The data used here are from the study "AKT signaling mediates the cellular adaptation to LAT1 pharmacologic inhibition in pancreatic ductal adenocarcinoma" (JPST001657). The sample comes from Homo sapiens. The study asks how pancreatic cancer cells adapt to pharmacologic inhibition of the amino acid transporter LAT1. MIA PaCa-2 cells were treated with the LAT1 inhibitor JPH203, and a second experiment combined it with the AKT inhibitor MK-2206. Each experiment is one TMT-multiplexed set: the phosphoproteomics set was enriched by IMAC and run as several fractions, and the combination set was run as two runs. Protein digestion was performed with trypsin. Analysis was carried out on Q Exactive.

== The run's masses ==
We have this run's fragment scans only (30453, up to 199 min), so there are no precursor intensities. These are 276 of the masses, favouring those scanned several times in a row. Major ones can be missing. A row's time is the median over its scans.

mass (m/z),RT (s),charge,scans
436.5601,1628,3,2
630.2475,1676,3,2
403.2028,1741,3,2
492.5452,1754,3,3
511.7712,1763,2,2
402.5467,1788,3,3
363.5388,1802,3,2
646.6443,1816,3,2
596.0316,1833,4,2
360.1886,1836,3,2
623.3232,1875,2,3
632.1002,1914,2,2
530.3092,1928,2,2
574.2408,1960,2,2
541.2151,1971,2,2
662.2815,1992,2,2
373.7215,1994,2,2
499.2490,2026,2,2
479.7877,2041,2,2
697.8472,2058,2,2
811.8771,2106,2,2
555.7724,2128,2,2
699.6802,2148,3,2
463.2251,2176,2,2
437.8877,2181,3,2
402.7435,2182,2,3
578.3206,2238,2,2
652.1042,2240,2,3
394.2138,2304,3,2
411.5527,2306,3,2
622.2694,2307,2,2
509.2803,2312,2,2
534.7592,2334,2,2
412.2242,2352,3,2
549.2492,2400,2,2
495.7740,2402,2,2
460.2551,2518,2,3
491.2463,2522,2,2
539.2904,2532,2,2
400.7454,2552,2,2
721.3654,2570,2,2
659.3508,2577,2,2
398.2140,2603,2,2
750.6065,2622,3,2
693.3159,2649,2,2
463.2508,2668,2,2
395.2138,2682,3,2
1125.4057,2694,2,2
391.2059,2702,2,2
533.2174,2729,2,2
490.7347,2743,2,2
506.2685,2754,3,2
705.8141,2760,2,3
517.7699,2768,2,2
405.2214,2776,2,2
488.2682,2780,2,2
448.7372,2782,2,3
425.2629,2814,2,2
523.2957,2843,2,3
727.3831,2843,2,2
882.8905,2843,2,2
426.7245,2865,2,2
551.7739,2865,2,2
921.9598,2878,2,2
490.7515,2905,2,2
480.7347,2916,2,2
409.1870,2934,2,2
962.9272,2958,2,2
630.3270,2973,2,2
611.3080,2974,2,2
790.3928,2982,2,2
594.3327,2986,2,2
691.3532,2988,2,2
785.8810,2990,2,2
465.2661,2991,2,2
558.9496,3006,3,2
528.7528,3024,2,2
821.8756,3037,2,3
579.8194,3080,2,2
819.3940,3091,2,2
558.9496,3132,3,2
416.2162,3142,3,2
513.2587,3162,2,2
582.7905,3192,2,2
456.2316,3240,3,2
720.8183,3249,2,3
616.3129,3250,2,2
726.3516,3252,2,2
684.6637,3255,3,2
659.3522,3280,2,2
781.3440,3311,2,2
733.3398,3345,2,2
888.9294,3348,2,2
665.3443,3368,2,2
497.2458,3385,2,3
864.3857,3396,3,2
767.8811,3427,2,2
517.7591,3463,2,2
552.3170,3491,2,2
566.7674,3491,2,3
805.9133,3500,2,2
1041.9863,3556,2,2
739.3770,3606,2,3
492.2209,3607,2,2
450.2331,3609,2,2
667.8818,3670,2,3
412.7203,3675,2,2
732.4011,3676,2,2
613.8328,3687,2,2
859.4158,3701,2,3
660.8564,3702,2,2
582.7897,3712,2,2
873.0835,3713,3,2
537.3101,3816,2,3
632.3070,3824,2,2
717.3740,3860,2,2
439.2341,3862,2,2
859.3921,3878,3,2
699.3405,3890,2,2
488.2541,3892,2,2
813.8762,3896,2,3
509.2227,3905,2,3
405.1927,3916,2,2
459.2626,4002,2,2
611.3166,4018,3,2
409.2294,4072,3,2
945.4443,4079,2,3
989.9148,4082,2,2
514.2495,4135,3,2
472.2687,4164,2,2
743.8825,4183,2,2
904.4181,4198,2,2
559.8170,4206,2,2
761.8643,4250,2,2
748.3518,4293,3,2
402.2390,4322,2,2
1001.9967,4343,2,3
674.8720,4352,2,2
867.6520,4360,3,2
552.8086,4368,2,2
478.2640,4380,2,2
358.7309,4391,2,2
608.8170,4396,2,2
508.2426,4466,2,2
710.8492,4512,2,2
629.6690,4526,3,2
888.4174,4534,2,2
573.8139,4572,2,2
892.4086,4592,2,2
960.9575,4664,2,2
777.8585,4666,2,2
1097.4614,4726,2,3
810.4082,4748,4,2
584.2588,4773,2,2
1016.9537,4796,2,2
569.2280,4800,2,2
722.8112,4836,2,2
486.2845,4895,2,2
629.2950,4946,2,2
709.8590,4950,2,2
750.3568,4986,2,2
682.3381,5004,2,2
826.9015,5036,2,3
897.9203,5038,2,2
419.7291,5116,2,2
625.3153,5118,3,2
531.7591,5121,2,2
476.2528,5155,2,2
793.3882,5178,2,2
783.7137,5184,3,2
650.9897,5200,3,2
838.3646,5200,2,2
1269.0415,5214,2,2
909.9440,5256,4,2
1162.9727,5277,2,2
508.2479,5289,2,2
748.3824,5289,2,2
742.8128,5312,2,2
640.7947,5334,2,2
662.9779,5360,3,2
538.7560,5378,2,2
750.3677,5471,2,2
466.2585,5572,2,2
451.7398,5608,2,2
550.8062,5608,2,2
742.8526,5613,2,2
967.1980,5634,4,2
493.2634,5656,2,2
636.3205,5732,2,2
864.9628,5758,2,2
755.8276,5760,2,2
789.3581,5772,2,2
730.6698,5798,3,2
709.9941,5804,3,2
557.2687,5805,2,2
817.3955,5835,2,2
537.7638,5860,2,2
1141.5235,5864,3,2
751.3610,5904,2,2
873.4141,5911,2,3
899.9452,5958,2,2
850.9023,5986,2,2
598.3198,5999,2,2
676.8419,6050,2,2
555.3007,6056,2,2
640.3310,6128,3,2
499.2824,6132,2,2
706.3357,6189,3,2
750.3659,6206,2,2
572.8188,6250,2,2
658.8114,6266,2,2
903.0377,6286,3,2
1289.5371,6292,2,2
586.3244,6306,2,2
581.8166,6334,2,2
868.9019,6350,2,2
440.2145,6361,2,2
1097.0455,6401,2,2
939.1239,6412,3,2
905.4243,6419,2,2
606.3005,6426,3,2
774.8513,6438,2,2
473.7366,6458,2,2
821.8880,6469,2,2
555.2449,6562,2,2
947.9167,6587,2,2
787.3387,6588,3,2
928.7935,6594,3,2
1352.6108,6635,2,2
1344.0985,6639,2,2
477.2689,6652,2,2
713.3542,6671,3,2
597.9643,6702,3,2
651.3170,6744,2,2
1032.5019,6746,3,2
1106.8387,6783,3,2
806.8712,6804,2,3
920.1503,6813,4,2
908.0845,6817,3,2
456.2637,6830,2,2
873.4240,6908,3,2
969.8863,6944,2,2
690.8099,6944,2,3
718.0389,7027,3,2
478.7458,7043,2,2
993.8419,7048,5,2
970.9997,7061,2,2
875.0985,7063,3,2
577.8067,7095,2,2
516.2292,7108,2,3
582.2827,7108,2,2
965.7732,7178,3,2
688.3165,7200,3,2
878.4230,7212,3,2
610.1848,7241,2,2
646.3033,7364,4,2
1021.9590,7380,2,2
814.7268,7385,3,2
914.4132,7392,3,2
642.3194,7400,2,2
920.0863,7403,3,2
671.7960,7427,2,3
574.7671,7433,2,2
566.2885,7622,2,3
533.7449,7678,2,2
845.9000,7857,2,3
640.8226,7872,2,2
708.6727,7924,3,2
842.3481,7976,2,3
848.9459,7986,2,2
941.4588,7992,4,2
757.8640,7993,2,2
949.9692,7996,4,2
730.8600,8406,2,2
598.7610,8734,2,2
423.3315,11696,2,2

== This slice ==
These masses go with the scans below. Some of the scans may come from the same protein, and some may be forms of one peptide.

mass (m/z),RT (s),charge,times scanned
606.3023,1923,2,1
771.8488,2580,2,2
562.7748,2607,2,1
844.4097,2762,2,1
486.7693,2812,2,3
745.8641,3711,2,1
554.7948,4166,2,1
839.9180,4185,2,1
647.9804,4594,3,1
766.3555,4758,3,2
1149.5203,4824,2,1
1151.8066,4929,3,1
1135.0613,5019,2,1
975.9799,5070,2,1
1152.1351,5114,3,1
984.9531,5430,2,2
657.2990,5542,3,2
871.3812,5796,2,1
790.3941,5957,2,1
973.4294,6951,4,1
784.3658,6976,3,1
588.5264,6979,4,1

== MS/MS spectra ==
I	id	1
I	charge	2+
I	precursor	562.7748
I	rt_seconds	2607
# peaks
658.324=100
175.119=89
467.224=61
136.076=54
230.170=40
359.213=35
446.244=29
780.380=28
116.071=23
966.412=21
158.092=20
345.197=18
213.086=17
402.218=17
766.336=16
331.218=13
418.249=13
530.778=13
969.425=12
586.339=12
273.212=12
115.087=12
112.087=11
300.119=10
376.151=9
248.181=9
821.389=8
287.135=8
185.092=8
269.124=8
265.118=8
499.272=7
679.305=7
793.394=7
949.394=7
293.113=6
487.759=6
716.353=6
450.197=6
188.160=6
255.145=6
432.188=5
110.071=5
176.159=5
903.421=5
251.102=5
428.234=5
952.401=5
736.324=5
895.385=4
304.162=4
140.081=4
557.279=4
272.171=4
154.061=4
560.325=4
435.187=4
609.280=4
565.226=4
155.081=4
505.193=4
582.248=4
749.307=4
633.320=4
Top hit: (tmt)-ESPDYER
How sure: very high, 99%
Peaks accounted for:
- 112.087: immonium R-NH3
- 136.076: immonium Y
- 158.092: y1-NH3
- 175.119: y1
- 185.092: int. SP
- 213.086: int. PD
- 230.170: tag ion
- 265.118: int. YE-CO
- 287.135: y2-NH3
- 293.113: int. YE
- 300.119: int. SPD
- 304.162: y2
- 331.218: a1
- 359.213: b1
- 376.151: int. PDY
- 418.249: a2
- 428.234: b2-H2O
- 446.244: b2
- 450.197: y3-NH3
- 467.224: y3
- 505.193: int. PDYE
- 565.226: y4-NH3
- 582.248: y4
- 658.324: b4
- 679.305: y5
- 749.307: y6-NH3
- 766.336: y6
- 793.394: a5
- 821.389: b5

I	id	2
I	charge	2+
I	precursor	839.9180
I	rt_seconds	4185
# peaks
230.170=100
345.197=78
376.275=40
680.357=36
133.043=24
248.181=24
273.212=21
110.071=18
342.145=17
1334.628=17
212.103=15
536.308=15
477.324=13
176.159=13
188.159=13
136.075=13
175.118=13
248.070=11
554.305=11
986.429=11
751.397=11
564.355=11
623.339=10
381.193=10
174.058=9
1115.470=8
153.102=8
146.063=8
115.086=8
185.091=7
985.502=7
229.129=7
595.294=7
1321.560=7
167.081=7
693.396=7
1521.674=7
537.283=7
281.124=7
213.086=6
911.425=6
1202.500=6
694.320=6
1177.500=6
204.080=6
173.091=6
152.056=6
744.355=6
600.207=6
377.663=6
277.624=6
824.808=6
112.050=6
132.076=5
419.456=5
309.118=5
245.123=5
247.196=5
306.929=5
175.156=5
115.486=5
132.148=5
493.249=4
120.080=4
Top hit: (tmt)-N(deam)GYEYEESTK(tmt)
How sure: very high, 99%
Peaks accounted for:
- 136.075: immonium Y
- 230.170: tag ion
- 345.197: b1
- 376.275: y1
- 477.324: y2
- 493.249: y6++
- 537.283: a3
- 564.355: y3
- 693.396: y4
- 694.320: b4
- 985.502: y6
- 986.429: b6
- 1115.470: b7
- 1202.500: b8
- 1334.628: y9

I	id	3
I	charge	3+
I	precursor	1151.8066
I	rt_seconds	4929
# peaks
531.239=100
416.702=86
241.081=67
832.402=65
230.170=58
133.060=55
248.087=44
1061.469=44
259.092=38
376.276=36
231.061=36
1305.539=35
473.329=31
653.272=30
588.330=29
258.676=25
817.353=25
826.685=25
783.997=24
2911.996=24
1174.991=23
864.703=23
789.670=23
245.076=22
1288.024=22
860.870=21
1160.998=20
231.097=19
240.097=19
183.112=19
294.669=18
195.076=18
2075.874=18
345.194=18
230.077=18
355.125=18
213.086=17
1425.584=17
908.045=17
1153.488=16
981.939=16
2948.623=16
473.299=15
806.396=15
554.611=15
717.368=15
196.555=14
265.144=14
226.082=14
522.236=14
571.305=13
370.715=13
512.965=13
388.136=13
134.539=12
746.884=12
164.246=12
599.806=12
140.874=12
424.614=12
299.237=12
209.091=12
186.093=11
Top hit: (tmt)-SRDEDNDEDEERLEEEEQNEEEEVDN
How sure: high, 90%
Peaks accounted for:
- 133.060: y1
- 230.077: y2-H2O
- 230.170: tag ion
- 231.061: y2-NH3
- 231.097: int. EE-CO
- 241.081: int. EE-H2O
- 245.076: int. DE
- 248.087: y2
- 259.092: int. EE
- 294.669: b3++
- 388.136: int. EEE
- 416.702: b5++
- 473.299: b2
- 522.236: b7-H2O++
- 531.239: b7++
- 571.305: b3-NH3
- 588.330: b3
- 653.272: b9++
- 717.368: b4
- 832.402: b5
- 1061.469: b7
- 1174.991: b17++
- 1305.539: b9

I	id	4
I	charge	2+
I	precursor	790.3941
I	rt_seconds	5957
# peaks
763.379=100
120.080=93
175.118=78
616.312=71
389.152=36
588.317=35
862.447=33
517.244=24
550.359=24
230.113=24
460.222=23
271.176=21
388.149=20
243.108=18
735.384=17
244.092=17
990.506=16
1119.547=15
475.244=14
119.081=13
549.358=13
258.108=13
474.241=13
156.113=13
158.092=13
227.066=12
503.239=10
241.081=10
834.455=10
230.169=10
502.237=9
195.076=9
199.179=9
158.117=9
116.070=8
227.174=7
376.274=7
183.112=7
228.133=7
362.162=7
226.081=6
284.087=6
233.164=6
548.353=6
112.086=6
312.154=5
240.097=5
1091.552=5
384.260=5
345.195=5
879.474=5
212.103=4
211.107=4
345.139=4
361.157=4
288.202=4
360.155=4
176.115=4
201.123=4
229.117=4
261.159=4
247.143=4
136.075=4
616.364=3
Top hit: (tmt)-DDGVFVQEVTQN
How sure: very high, 99%
Peaks accounted for:
- 120.080: immonium F
- 183.112: int. VT-H2O
- 201.123: int. VT
- 211.107: int. EV-H2O
- 212.103: int. TQ-H2O
- 228.133: int. VQ
- 229.117: int. EV
- 230.113: int. TQ
- 230.169: tag ion
- 240.097: int. QE-H2O
- 243.108: y2-H2O
- 244.092: y2-NH3
- 247.143: int. VF
- 258.108: int. QE
- 345.139: y3-NH3
- 345.195: b1
- 362.162: y3
- 460.222: b2
- 517.244: b3
- 588.317: a4
- 616.312: b4
- 735.384: a5
- 763.379: b5
- 834.455: a6
- 862.447: b6
- 990.506: b7
- 1091.552: a8
- 1119.547: b8

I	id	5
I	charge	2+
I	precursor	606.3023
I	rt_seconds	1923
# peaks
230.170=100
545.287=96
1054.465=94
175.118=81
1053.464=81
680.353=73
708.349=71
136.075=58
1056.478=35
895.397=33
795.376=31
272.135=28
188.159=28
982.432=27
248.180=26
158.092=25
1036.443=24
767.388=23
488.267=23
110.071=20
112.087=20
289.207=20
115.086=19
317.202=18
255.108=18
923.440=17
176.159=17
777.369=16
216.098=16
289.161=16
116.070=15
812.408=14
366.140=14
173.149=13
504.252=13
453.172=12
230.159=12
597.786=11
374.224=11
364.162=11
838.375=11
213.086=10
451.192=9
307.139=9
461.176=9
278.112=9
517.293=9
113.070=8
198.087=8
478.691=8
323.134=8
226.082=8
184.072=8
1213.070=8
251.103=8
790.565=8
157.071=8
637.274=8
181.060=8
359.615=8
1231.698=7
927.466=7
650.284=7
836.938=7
Top hit: (tmt)-SGGGGYSQNR
How sure: very high, 99%
Peaks accounted for:
- 112.087: immonium R-NH3
- 136.075: immonium Y
- 158.092: y1-NH3
- 175.118: y1
- 230.170: tag ion
- 272.135: y2-NH3
- 278.112: int. GGY
- 289.161: y2
- 289.207: a1
- 317.202: b1
- 374.224: b2
- 488.267: b4
- 504.252: y4
- 517.293: a5
- 545.287: b5
- 597.786: precursor-NH3++
- 650.284: y5-NH3
- 680.353: a6
- 708.349: b6
- 767.388: a7
- 777.369: b7-H2O
- 795.376: b7
- 838.375: y8
- 895.397: y9
- 923.440: b8

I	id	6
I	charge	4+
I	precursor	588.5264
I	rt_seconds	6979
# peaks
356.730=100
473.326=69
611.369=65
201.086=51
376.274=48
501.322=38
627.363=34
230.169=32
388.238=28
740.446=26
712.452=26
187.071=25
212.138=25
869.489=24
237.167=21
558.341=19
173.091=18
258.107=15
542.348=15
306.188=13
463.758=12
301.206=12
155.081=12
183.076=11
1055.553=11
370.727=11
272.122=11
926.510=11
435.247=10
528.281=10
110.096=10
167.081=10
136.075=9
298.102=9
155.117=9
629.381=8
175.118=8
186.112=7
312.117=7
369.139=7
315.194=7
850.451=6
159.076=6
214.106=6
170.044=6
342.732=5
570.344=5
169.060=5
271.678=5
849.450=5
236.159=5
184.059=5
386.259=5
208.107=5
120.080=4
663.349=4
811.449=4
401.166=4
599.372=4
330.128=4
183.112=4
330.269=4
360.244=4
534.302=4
Top hit: (tmt)-ASLGS(ph)LEGEAEAEASS(ph)PK(tmt)
How sure: very high, 99%
Peaks accounted for:
- 230.169: tag ion
- 237.167: y2++
- 258.107: int. GEA
- 271.678: y3-H3PO4++
- 272.122: int. AEA
- 301.206: b1
- 312.117: int. EAE-H2O
- 315.194: y4-H3PO4++
- 330.128: int. EAE
- 360.244: a2
- 376.274: y1
- 388.238: b2
- 401.166: int. EAEA
- 473.326: y2
- 501.322: b3
- 542.348: y3-H3PO4
- 558.341: b4
- 627.363: b5-H3PO4
- 629.381: y4-H3PO4
- 740.446: b6-H3PO4
- 869.489: b7-H3PO4
- 926.510: b8-H3PO4
- 1055.553: b9-H3PO4

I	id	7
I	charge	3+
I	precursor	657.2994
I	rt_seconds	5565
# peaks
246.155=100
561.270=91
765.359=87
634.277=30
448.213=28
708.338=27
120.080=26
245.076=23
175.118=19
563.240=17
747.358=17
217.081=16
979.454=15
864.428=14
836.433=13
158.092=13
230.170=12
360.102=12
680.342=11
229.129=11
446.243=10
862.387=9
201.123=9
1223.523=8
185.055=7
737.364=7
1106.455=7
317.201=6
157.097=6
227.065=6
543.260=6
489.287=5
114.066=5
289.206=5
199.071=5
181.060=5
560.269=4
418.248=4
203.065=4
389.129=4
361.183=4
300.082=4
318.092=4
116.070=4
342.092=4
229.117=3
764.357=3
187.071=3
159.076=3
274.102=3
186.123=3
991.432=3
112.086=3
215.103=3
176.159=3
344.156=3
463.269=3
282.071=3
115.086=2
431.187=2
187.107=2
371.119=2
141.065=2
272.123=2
Top hit: (tmt)-SEDFGVN(deam)EDLADSDAR
How sure: very high, 99%
Peaks accounted for:
- 112.086: immonium R-NH3
- 120.080: immonium F
- 157.097: int. GV
- 158.092: y1-NH3
- 159.076: int. AD-CO
- 175.118: y1
- 185.055: int. DS-H2O
- 187.071: int. AD
- 187.107: int. VN(deam)-CO
- 201.123: int. DL-CO
- 203.065: int. DS
- 215.103: int. VN(deam)
- 217.081: int. ED-CO
- 227.065: int. ED-H2O
- 229.117: int. DL
- 229.129: y2-NH3
- 230.170: tag ion
- 245.076: int. ED
- 246.155: y2
- 272.123: int. GVN(deam)
- 274.102: int. ADS
- 289.206: a1
- 300.082: int. DSD-H2O
- 317.201: b1
- 318.092: int. DSD
- 342.092: int. N(deam)ED-H2O
- 344.156: y3-NH3
- 360.102: int. N(deam)ED
- 361.183: y3
- 389.129: int. ADSD
- 418.248: a2
- 431.187: y4-NH3
- 446.243: b2
- 448.213: y4
- 543.260: b3-H2O
- 561.270: b3
- 563.240: y5
- 634.277: y6
- 680.342: a4
- 708.338: b4
- 737.364: a5
- 747.358: y7
- 765.359: b5
- 836.433: a6
- 862.387: y8
- 864.428: b6
- 979.454: b7
- 991.432: y9
- 1106.455: y10
- 1223.523: b9

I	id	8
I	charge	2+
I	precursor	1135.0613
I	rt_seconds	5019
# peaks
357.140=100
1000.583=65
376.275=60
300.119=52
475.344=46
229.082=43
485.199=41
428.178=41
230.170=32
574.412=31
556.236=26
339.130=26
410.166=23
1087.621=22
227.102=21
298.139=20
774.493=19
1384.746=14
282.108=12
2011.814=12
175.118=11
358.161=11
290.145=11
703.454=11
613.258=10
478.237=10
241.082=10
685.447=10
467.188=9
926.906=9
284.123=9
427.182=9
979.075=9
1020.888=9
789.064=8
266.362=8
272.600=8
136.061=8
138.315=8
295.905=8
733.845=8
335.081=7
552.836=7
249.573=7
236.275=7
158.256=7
Top hit: (ac)-GEAGAGAGASGGPEASPEAEVVK(tmt)
How sure: very high, 99%
Peaks accounted for:
- 227.102: int. PE
- 229.082: b2
- 230.170: tag ion
- 282.108: b3-H2O
- 284.123: int. GPE
- 298.139: int. PEA
- 300.119: b3
- 339.130: b4-H2O
- 357.140: b4
- 376.275: y1
- 410.166: b5-H2O
- 427.182: int. PEAE
- 428.178: b5
- 467.188: b6-H2O
- 475.344: y2
- 485.199: b6
- 556.236: b7
- 574.412: y3
- 613.258: b8
- 685.447: y4-H2O
- 703.454: y4
- 774.493: y5
- 1000.583: y7
- 1087.621: y8
- 1384.746: y11

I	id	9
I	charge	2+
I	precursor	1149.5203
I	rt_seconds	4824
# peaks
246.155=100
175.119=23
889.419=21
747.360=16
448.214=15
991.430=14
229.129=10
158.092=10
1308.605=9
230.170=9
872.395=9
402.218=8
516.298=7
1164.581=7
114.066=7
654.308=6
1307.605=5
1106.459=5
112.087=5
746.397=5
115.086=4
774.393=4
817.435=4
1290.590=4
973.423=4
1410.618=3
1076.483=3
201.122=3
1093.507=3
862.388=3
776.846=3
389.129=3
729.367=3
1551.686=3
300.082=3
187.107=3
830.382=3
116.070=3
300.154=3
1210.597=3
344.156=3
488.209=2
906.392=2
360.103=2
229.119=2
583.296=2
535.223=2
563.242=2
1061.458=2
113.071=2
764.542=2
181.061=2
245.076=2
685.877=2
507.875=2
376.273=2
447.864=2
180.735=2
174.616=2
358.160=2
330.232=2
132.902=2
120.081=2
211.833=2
Relative to scan 7, the neutral mass is about 328.15 Da heavier. Recurring here: scan 7's y1, y2, y4, y5, y7, y8, y9 and y10. Moved by the same mass: scan 7's b2 to 774.393 (b5 here), b3 to 889.419 (b6 here), b5 to 1093.507 (b8 here), b7 to 1307.605 (b10 here), b9 to 1551.686 (b12 here).
Top hit: (tmt)-GDRSEDFGVN(deam)EDLADSDAR
How sure: very high, 99%
Peaks accounted for:
- 112.087: immonium R-NH3
- 120.081: immonium F
- 158.092: y1-NH3
- 175.119: y1
- 201.122: int. DL-CO
- 229.119: int. DL
- 229.129: y2-NH3
- 230.170: tag ion
- 245.076: int. ED
- 246.155: y2
- 300.154: int. DLA
- 344.156: y3-NH3
- 358.160: int. EDL
- 360.103: int. N(deam)ED
- 389.129: int. ADSD
- 402.218: b2
- 448.214: y4
- 488.209: int. DRSE
- 563.242: y5
- 654.308: b10++
- 746.397: a5
- 747.360: y7
- 774.393: b5
- 862.388: y8
- 872.395: b6-NH3
- 889.419: b6
- 973.423: y9-H2O
- 991.430: y9
- 1076.483: b8-NH3
- 1093.507: b8
- 1106.459: y10
- 1307.605: b10
- 1551.686: b12

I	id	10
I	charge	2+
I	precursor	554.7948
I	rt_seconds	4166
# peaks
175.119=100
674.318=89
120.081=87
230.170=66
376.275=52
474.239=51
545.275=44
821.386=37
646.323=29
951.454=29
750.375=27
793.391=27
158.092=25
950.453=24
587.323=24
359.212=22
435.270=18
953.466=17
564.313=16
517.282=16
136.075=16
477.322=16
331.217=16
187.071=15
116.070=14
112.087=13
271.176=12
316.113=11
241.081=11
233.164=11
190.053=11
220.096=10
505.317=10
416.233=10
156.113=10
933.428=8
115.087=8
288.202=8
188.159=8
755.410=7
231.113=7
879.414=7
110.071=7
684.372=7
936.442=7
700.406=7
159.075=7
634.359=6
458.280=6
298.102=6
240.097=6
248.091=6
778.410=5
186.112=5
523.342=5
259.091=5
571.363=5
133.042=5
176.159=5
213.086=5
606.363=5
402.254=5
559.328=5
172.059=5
Top hit: (tmt)-EGEEFIR
How sure: very high, 99%
Peaks accounted for:
- 112.087: immonium R-NH3
- 120.081: immonium F
- 158.092: y1-NH3
- 159.075: int. GE-CO
- 175.119: y1
- 187.071: int. GE
- 230.170: tag ion
- 241.081: int. EE-H2O
- 259.091: int. EE
- 271.176: y2-NH3
- 288.202: y2
- 298.102: int. GEE-H2O
- 316.113: int. GEE
- 331.217: a1
- 359.212: b1
- 416.233: b2
- 435.270: y3
- 517.282: a3
- 545.275: b3
- 564.313: y4
- 646.323: a4
- 674.318: b4
- 750.375: y6
- 793.391: a5
- 821.386: b5

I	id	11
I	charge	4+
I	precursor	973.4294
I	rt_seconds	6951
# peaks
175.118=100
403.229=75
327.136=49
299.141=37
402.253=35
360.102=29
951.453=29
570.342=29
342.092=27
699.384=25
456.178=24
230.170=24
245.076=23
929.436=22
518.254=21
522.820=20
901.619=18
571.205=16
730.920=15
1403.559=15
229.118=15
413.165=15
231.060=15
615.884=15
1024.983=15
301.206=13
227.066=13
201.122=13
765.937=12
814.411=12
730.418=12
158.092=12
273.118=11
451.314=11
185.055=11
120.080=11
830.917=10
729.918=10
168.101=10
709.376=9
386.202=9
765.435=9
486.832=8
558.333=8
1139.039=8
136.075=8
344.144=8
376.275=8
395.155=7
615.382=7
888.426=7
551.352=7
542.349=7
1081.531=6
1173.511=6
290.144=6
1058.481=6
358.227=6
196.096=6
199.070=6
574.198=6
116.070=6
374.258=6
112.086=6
Top hit: (tmt)-ATPAEDDEDDDIDLFGS(ph)DNEEEDK(tmt)EAAQLR
How sure: very high, 99%
Peaks accounted for:
- 112.086: immonium R-NH3
- 120.080: immonium F
- 158.092: y1-NH3
- 175.118: y1
- 230.170: tag ion
- 301.206: b1
- 342.092: int. EDD-H2O
- 344.144: int. DDI
- 360.102: int. EDD
- 374.258: a2
- 402.253: b2
- 413.165: int. PAED
- 522.820: y7++
- 542.349: a4
- 558.333: y5
- 570.342: b4
- 699.384: b5
- 709.376: y10++
- 814.411: b6
- 830.917: y12++
- 888.426: y13++
- 929.436: b7
- 951.453: y15-H3PO4++
- 1024.983: y16-H3PO4++
- 1058.481: b8
- 1081.531: y17-H3PO4++
- 1139.039: y18-H3PO4++
- 1173.511: b9
- 1403.559: b11

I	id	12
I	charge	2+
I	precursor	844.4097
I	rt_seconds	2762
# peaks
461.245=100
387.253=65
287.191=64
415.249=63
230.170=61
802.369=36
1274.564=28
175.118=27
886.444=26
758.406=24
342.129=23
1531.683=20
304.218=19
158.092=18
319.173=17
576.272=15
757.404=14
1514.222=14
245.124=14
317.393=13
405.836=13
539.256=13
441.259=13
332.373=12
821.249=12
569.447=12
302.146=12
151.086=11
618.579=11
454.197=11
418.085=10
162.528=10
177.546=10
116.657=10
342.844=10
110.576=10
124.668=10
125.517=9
Top hit: (tmt)-GQPSSAEPEDAAGSR
How sure: very high, 99%
Peaks accounted for:
- 158.092: y1-NH3
- 175.118: y1
- 230.170: tag ion
- 245.124: y2-NH3
- 287.191: b1
- 302.146: y3-NH3
- 319.173: y3
- 342.129: int. PED
- 387.253: a2
- 415.249: b2
- 461.245: y5
- 576.272: y6
- 757.404: b6
- 802.369: y8
- 886.444: b7

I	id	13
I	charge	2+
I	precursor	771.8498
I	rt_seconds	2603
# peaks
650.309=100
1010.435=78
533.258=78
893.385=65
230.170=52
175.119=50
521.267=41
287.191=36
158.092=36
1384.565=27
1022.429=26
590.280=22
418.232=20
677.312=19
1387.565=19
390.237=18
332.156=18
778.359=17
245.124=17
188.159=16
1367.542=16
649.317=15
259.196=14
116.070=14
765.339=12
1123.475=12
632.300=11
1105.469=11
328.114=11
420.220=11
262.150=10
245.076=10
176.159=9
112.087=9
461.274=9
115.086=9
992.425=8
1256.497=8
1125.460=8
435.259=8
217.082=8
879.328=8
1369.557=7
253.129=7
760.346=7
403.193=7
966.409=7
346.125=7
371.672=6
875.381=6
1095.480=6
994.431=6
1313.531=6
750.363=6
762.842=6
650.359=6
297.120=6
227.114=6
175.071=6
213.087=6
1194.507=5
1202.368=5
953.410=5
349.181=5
Top hit: (tmt)-GMDGSTN(deam)ETASSR
How sure: very high, 99%
Peaks accounted for:
- 112.087: immonium R-NH3
- 158.092: y1-NH3
- 175.071: int. SS
- 175.119: y1
- 217.082: int. TN(deam)
- 230.170: tag ion
- 245.076: int. N(deam)E
- 245.124: y2-NH3
- 259.196: a1
- 262.150: y2
- 287.191: b1
- 328.114: int. TN(deam)E-H2O
- 332.156: y3-NH3
- 346.125: int. TN(deam)E
- 349.181: y3
- 390.237: a2
- 403.193: y4-NH3
- 418.232: b2
- 420.220: y4
- 521.267: y5
- 533.258: b3
- 590.280: b4
- 632.300: y6-H2O
- 649.317: a5
- 650.309: y6
- 677.312: b5
- 750.363: a6
- 760.346: b6-H2O
- 762.842: precursor-H2O++
- 765.339: y7
- 778.359: b6
- 875.381: b7-H2O
- 893.385: b7
- 953.410: y9
- 992.425: y10-H2O
- 994.431: a8
- 1010.435: y10
- 1022.429: b8
- 1095.480: a9
- 1105.469: b9-H2O
- 1123.475: b9
- 1125.460: y11
- 1194.507: b10
- 1256.497: y12

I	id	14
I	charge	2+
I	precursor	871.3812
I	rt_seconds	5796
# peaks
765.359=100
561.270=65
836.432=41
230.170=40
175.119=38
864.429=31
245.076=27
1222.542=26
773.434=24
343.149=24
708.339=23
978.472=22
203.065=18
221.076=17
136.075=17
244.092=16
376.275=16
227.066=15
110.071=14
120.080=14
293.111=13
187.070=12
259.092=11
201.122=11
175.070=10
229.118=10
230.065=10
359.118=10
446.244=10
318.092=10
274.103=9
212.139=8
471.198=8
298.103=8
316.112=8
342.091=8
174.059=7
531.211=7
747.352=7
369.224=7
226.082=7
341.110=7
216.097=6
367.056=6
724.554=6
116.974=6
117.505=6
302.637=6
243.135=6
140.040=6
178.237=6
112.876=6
Against scan 7, the neutral mass is about 228.13 Da lighter. Recurring here: scan 7's b2, b3, b4, b5 and b6.
Top hit: (tmt)-SEDFGVNEDLADSD
How sure: very high, 99%
Peaks accounted for:
- 120.080: immonium F
- 187.070: int. AD
- 201.122: int. DL-CO
- 203.065: y2-H2O
- 216.097: int. NE-CO
- 221.076: y2
- 226.082: int. NE-H2O
- 227.066: int. ED-H2O
- 229.118: int. DL
- 230.170: tag ion
- 244.092: int. NE
- 245.076: int. ED
- 274.103: int. ADS
- 318.092: y3-H2O
- 341.110: int. NED-H2O
- 359.118: int. NED
- 446.244: b2
- 561.270: b3
- 708.339: b4
- 747.352: b5-H2O
- 765.359: b5
- 836.432: a6
- 864.429: b6
- 978.472: b7
- 1222.542: b9

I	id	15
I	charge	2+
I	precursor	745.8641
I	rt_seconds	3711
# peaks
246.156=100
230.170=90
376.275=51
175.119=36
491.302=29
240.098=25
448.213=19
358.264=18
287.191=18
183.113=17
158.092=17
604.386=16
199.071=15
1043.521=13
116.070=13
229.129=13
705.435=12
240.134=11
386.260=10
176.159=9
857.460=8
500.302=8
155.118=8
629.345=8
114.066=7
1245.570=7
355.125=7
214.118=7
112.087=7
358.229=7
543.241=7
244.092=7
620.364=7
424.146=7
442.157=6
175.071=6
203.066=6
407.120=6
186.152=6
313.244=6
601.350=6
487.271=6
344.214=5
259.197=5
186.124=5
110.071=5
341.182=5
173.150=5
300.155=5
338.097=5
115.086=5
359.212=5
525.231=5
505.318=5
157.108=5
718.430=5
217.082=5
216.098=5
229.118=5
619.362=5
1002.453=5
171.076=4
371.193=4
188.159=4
Against scan 7, the neutral mass is about 479.16 Da lighter. Shared peaks include scan 7's y1, y2 and y4. Shifted by that mass: scan 7's b7 to 500.302 (b3 here).
Top hit: (tmt)-GVNEDLADSDAR
How sure: very high, 99%
Peaks accounted for:
- 112.087: immonium R-NH3
- 157.108: y1-H2O
- 158.092: y1-NH3
- 175.119: y1
- 229.129: y2-NH3
- 230.170: tag ion
- 246.156: y2
- 259.197: a1
- 287.191: b1
- 300.155: int. DLA
- 358.264: a2
- 386.260: b2
- 448.213: y4
- 500.302: b3
- 601.350: a4
- 629.345: b4
- 857.460: b6
- 1043.521: b8
- 1245.570: b10

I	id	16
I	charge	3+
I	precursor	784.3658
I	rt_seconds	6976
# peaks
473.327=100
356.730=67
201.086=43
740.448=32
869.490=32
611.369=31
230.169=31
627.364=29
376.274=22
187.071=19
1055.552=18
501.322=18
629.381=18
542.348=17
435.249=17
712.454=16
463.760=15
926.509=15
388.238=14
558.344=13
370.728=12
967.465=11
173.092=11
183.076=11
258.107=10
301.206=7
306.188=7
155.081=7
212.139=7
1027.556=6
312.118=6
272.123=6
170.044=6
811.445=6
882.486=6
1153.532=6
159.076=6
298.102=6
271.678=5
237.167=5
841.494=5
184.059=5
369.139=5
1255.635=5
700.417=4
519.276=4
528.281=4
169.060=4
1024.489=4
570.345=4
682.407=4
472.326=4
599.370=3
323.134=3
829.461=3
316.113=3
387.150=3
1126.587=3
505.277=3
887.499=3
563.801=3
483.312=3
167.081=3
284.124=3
The same neutral mass as scan 6, in a different charge state and at about the same time. Recurring here: that scan's b1, b2, b3, b4, y1, y2 and y2++.
Top hit: (tmt)-ASLGS(ph)LEGEAEAEASS(ph)PK(tmt)
How sure: very high, 99%
Peaks accounted for:
- 159.076: int. AS
- 169.060: int. EG-H2O
- 173.092: int. EA-CO
- 183.076: int. EA-H2O
- 187.071: int. EG
- 201.086: int. EA
- 230.169: tag ion
- 237.167: y2++
- 258.107: int. GEA
- 271.678: y3-H3PO4++
- 272.123: int. AEA
- 298.102: int. EGE-H2O
- 301.206: b1
- 316.113: int. EGE
- 376.274: y1
- 387.150: int. EGEA
- 388.238: b2
- 473.327: y2
- 483.312: b3-H2O
- 501.322: b3
- 542.348: y3-H3PO4
- 558.344: b4
- 627.364: b5-H3PO4
- 629.381: y4-H3PO4
- 700.417: y5-H3PO4
- 740.448: b6-H3PO4
- 829.461: y6-H3PO4
- 869.490: b7-H3PO4
- 926.509: b8-H3PO4
- 967.465: b7
- 1024.489: b8
- 1055.552: b9-H3PO4
- 1126.587: b10-H3PO4
- 1153.532: b9
- 1255.635: b11-H3PO4

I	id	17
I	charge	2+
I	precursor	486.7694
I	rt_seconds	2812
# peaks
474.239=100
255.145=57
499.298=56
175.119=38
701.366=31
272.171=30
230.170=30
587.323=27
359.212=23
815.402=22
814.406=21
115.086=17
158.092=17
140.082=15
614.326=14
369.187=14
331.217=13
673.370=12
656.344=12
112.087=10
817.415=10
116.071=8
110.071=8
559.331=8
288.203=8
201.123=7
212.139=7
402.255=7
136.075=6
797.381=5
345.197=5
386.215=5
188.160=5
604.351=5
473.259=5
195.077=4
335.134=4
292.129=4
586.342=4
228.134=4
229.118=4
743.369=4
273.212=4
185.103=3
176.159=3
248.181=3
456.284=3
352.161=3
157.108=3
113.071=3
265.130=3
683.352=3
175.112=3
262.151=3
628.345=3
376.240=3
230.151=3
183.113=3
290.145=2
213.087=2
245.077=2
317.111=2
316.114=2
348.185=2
Top hit: (tmt)-DEAGVPR
How sure: moderate, 65%
Other possibilities: none of these, very low, 35%
Peaks accounted for:
- 112.087: immonium R-NH3
- 157.108: y1-H2O
- 158.092: y1-NH3
- 175.119: y1
- 228.134: int. AGV
- 230.170: tag ion
- 255.145: y2-NH3
- 272.171: y2
- 345.197: b1
- 474.239: b2
- 499.298: y5
- 628.345: y6
- 673.370: a5
- 683.352: b5-H2O
- 701.366: b5

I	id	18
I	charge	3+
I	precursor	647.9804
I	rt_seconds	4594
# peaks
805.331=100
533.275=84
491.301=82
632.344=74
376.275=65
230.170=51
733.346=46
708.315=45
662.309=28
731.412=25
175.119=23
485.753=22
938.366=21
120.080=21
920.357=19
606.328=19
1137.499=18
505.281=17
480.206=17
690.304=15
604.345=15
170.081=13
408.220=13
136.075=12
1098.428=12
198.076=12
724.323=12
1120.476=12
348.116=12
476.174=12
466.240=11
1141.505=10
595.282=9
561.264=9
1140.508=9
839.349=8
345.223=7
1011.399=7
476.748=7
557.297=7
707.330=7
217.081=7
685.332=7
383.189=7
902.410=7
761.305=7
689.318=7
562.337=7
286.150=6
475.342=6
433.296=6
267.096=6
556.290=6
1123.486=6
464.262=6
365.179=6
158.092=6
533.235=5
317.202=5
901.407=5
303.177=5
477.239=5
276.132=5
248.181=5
Top hit: (tmt)-SSEVVLSGDDEEYQR
How sure: very high, 99%
Peaks accounted for:
- 136.075: immonium Y
- 158.092: y1-NH3
- 175.119: y1
- 230.170: tag ion
- 286.150: y2-NH3
- 303.177: y2
- 317.202: b1
- 466.240: y3
- 505.281: a3
- 533.275: b3
- 595.282: y4
- 604.345: a4
- 632.344: b4
- 724.323: y5
- 731.412: b5
- 839.349: y6
- 1011.399: y8
- 1098.428: y9

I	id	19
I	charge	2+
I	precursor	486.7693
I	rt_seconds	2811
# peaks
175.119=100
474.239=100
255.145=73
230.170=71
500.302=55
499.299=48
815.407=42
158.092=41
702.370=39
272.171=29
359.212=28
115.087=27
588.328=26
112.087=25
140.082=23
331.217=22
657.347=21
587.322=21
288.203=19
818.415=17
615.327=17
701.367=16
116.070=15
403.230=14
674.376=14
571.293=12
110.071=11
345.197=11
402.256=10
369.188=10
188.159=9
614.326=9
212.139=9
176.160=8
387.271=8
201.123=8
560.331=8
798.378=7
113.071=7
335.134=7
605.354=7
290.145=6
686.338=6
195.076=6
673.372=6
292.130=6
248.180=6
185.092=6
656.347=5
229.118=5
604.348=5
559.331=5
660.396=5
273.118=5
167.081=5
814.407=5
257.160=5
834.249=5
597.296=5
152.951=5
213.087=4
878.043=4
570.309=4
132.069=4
Top hit: (tmt)-DEAGVPR
How sure: moderate, 70%
Other possibilities: none of these, very low, 30%
Peaks accounted for:
- 112.087: immonium R-NH3
- 158.092: y1-NH3
- 175.119: y1
- 230.170: tag ion
- 255.145: y2-NH3
- 272.171: y2
- 345.197: b1
- 474.239: b2
- 499.299: y5
- 673.372: a5
- 701.367: b5

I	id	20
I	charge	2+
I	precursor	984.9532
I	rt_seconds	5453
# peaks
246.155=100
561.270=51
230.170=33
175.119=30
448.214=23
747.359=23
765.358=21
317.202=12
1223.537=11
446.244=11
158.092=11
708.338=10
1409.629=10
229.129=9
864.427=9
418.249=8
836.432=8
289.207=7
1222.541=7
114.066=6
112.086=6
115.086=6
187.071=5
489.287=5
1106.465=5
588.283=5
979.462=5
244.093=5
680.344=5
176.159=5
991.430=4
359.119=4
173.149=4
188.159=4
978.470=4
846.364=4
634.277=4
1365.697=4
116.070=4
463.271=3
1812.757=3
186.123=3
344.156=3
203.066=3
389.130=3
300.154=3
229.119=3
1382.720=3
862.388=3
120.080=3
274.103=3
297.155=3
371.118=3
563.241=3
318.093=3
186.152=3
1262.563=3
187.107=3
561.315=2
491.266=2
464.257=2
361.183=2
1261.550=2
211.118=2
Relative to scan 7, the neutral mass is about 0.98 Da lighter. The peaks in common include that scan's y2, y3, y4, y5, y6, y7, y8 and y9. Moved by the same mass: scan 7's b7 to 978.470, b9 to 1222.541.
Top hit: (tmt)-SEDFGVNEDLADSDAR
How sure: very high, 99%
Peaks accounted for:
- 112.086: immonium R-NH3
- 120.080: immonium F
- 158.092: y1-NH3
- 175.119: y1
- 187.071: int. AD
- 203.066: int. DS
- 229.119: int. DL
- 229.129: y2-NH3
- 230.170: tag ion
- 244.093: int. NE
- 246.155: y2
- 274.103: int. ADS
- 289.207: a1
- 300.154: int. DLA
- 317.202: b1
- 318.093: int. DSD
- 344.156: y3-NH3
- 359.119: int. NED
- 361.183: y3
- 389.130: int. ADSD
- 418.249: a2
- 446.244: b2
- 448.214: y4
- 561.270: b3
- 563.241: y5
- 634.277: y6
- 680.344: a4
- 708.338: b4
- 747.359: y7
- 765.358: b5
- 836.432: a6
- 862.388: y8
- 864.427: b6
- 978.470: b7
- 991.430: y9
- 1222.541: b9

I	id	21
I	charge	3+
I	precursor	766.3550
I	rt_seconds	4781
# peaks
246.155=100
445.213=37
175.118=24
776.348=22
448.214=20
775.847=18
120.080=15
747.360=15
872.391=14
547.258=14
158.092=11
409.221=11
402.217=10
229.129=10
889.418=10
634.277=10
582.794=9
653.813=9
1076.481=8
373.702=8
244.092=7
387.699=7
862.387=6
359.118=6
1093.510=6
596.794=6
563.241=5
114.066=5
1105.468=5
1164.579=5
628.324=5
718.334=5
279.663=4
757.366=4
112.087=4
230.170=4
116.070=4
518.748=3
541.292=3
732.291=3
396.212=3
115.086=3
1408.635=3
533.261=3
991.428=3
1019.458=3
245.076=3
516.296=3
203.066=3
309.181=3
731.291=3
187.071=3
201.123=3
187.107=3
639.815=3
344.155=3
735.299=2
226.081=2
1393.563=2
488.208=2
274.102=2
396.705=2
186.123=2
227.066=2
Compared with scan 9, this peptide measures about 0.98 Da lighter. Shared peaks include scan 9's b8, y1, y2, y4, y5, y7, y8 and y9. Shifted by that mass, divided by the ion's charge: scan 9's b10++ to 653.813, y10 to 1105.468.
Top hit: (tmt)-GDRSEDFGVNEDLADSDAR
How sure: very high, 99%
Peaks accounted for:
- 112.087: immonium R-NH3
- 120.080: immonium F
- 158.092: y1-NH3
- 175.118: y1
- 187.071: int. AD
- 203.066: int. DS
- 226.081: int. NE-H2O
- 227.066: int. ED-H2O
- 229.129: y2-NH3
- 230.170: tag ion
- 244.092: int. NE
- 245.076: int. ED
- 246.155: y2
- 274.102: int. ADS
- 279.663: b3++
- 344.155: y3-NH3
- 359.118: int. NED
- 387.699: b5++
- 402.217: b2
- 445.213: b6++
- 448.214: y4
- 488.208: int. DRSE
- 518.748: b7++
- 541.292: b3-NH3
- 547.258: b8++
- 563.241: y5
- 596.794: b9++
- 628.324: b4-NH3
- 634.277: y6
- 653.813: b10++
- 718.334: b11++
- 747.360: y7
- 757.366: b5-NH3
- 775.847: b12++
- 776.348: b12++ iso1
- 862.387: y8
- 872.391: b6-NH3
- 889.418: b6
- 991.428: y9
- 1019.458: b7-NH3
- 1076.481: b8-NH3
- 1093.510: b8
- 1105.468: y10
- 1408.635: y13

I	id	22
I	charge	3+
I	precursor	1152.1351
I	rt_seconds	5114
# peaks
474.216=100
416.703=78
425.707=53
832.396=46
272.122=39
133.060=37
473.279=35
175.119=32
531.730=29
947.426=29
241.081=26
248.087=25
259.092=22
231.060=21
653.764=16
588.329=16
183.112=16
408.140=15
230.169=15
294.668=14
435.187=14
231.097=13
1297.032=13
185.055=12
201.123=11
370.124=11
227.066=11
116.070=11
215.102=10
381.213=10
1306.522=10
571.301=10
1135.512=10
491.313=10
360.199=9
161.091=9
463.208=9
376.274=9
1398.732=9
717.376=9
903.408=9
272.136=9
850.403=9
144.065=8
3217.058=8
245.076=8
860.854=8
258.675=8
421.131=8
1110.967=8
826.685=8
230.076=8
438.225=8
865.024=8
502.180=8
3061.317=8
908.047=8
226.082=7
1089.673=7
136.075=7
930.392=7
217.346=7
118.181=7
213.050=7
Relative to scan 3, the neutral mass is about 0.99 Da heavier. Shared peaks include that scan's b3, b3++, b4, b5, b5++, y1 and y2. Moved by the same mass, divided by the ion's charge: that scan's b7++ to 531.730, b9 to 1306.522, b9++ to 653.764.
Top hit: (tmt)-SRDEDN(deam)DEDEERLEEEEQNEEEEVDN
How sure: high, 90%
Peaks accounted for:
- 133.060: y1
- 215.102: int. VD
- 227.066: int. DE-H2O
- 230.076: y2-H2O
- 230.169: tag ion
- 231.060: y2-NH3
- 231.097: int. EE-CO
- 241.081: int. EE-H2O
- 245.076: int. DE
- 248.087: y2
- 259.092: int. EE
- 272.136: int. RD
- 294.668: b3++
- 416.703: b5++
- 474.216: b6++
- 502.180: int. NEEE
- 531.730: b7++
- 571.301: b3-NH3
- 588.329: b3
- 653.764: b9++
- 717.376: b4
- 832.396: b5
- 860.854: b12++
- 930.392: b6-NH3
- 947.426: b6
- 1110.967: b16++
- 1306.522: b9

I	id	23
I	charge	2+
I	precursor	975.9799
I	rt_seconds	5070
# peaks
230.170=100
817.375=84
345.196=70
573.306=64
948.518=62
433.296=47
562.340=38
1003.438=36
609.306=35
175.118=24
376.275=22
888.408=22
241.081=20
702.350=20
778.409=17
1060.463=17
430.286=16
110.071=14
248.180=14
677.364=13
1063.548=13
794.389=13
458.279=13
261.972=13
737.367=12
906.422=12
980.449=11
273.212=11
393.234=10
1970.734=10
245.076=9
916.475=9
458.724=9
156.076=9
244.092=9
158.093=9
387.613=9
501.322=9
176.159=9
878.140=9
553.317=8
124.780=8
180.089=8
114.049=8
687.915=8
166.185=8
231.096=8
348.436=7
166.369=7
Top hit: (tmt)-DLDEDAN(deam)GITDEGK(tmt)
How sure: very high, 99%
Peaks accounted for:
- 230.170: tag ion
- 244.092: int. AN(deam)G
- 245.076: int. DE
- 345.196: b1
- 376.275: y1
- 430.286: a2
- 433.296: y2
- 458.279: b2
- 562.340: y3
- 573.306: b3
- 677.364: y4
- 702.350: b4
- 778.409: y5
- 817.375: b5
- 888.408: b6
- 948.518: y7
- 1003.438: b7
- 1060.463: b8
- 1063.548: y8

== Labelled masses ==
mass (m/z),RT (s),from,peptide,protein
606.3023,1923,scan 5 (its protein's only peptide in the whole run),(tmt)-SGGGGYSQNR,HNRNPUL1 (rests on one peptide)
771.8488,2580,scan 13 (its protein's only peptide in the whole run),(tmt)-GMDGSTN(deam)ETASSR,RRP15 (rests on one peptide)
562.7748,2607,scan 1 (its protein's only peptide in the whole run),(tmt)-ESPDYER,ALDH3A2 (rests on one peptide)
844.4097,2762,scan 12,(tmt)-GQPSSAEPEDAAGSR,TNFAIP2
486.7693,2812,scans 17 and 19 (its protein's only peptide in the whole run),(tmt)-DEAGVPR (uncertain),"QRICH2, if the peptide is right (rests on one peptide)"
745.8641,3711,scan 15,(tmt)-GVNEDLADSDAR,ANXA1
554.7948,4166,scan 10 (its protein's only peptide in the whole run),(tmt)-EGEEFIR,NRDE2 (rests on one peptide)
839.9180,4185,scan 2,(tmt)-N(deam)GYEYEESTK(tmt),WDHD1
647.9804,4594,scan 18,(tmt)-SSEVVLSGDDEEYQR,AHNAK
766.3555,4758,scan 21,(tmt)-GDRSEDFGVNEDLADSDAR,ANXA1
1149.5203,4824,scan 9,(tmt)-GDRSEDFGVN(deam)EDLADSDAR,ANXA1
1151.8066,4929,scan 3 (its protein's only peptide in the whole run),(tmt)-SRDEDNDEDEERLEEEEQNEEEEVDN,POLE3 (rests on one peptide)
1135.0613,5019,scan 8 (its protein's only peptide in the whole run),(ac)-GEAGAGAGASGGPEASPEAEVVK(tmt),HGH1 (rests on one peptide)
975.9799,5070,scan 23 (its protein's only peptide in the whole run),(tmt)-DLDEDAN(deam)GITDEGK(tmt),DNTTIP2 (rests on one peptide)
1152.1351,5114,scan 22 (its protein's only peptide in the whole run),(tmt)-SRDEDN(deam)DEDEERLEEEEQNEEEEVDN,POLE3 (rests on one peptide)
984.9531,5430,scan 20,(tmt)-SEDFGVNEDLADSDAR,ANXA1
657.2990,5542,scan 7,(tmt)-SEDFGVN(deam)EDLADSDAR,ANXA1
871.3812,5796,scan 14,(tmt)-SEDFGVNEDLADSD,ANXA1
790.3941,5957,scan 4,(tmt)-DDGVFVQEVTQN,AHNAK
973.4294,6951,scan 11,(tmt)-ATPAEDDEDDDIDLFGS(ph)DNEEEDK(tmt)EAAQLR,EEF1D
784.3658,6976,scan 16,(tmt)-ASLGS(ph)LEGEAEAEASS(ph)PK(tmt),AHNAK
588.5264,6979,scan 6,(tmt)-ASLGS(ph)LEGEAEAEASS(ph)PK(tmt),AHNAK

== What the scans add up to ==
- Scans 4, 6, 16 and 18: 3 peptides of Neuroblast differentiation-associated protein AHNAK (AHNAK, Q09666). These scans cover residues 29-40, 109-123 and 5748-5765 of its 5890 residues.
- Scans 7, 9, 14, 15, 20 and 21: 4 peptides of Annexin A1 (ANXA1, P04083). These scans cover residues 186-204 of its 346 residues.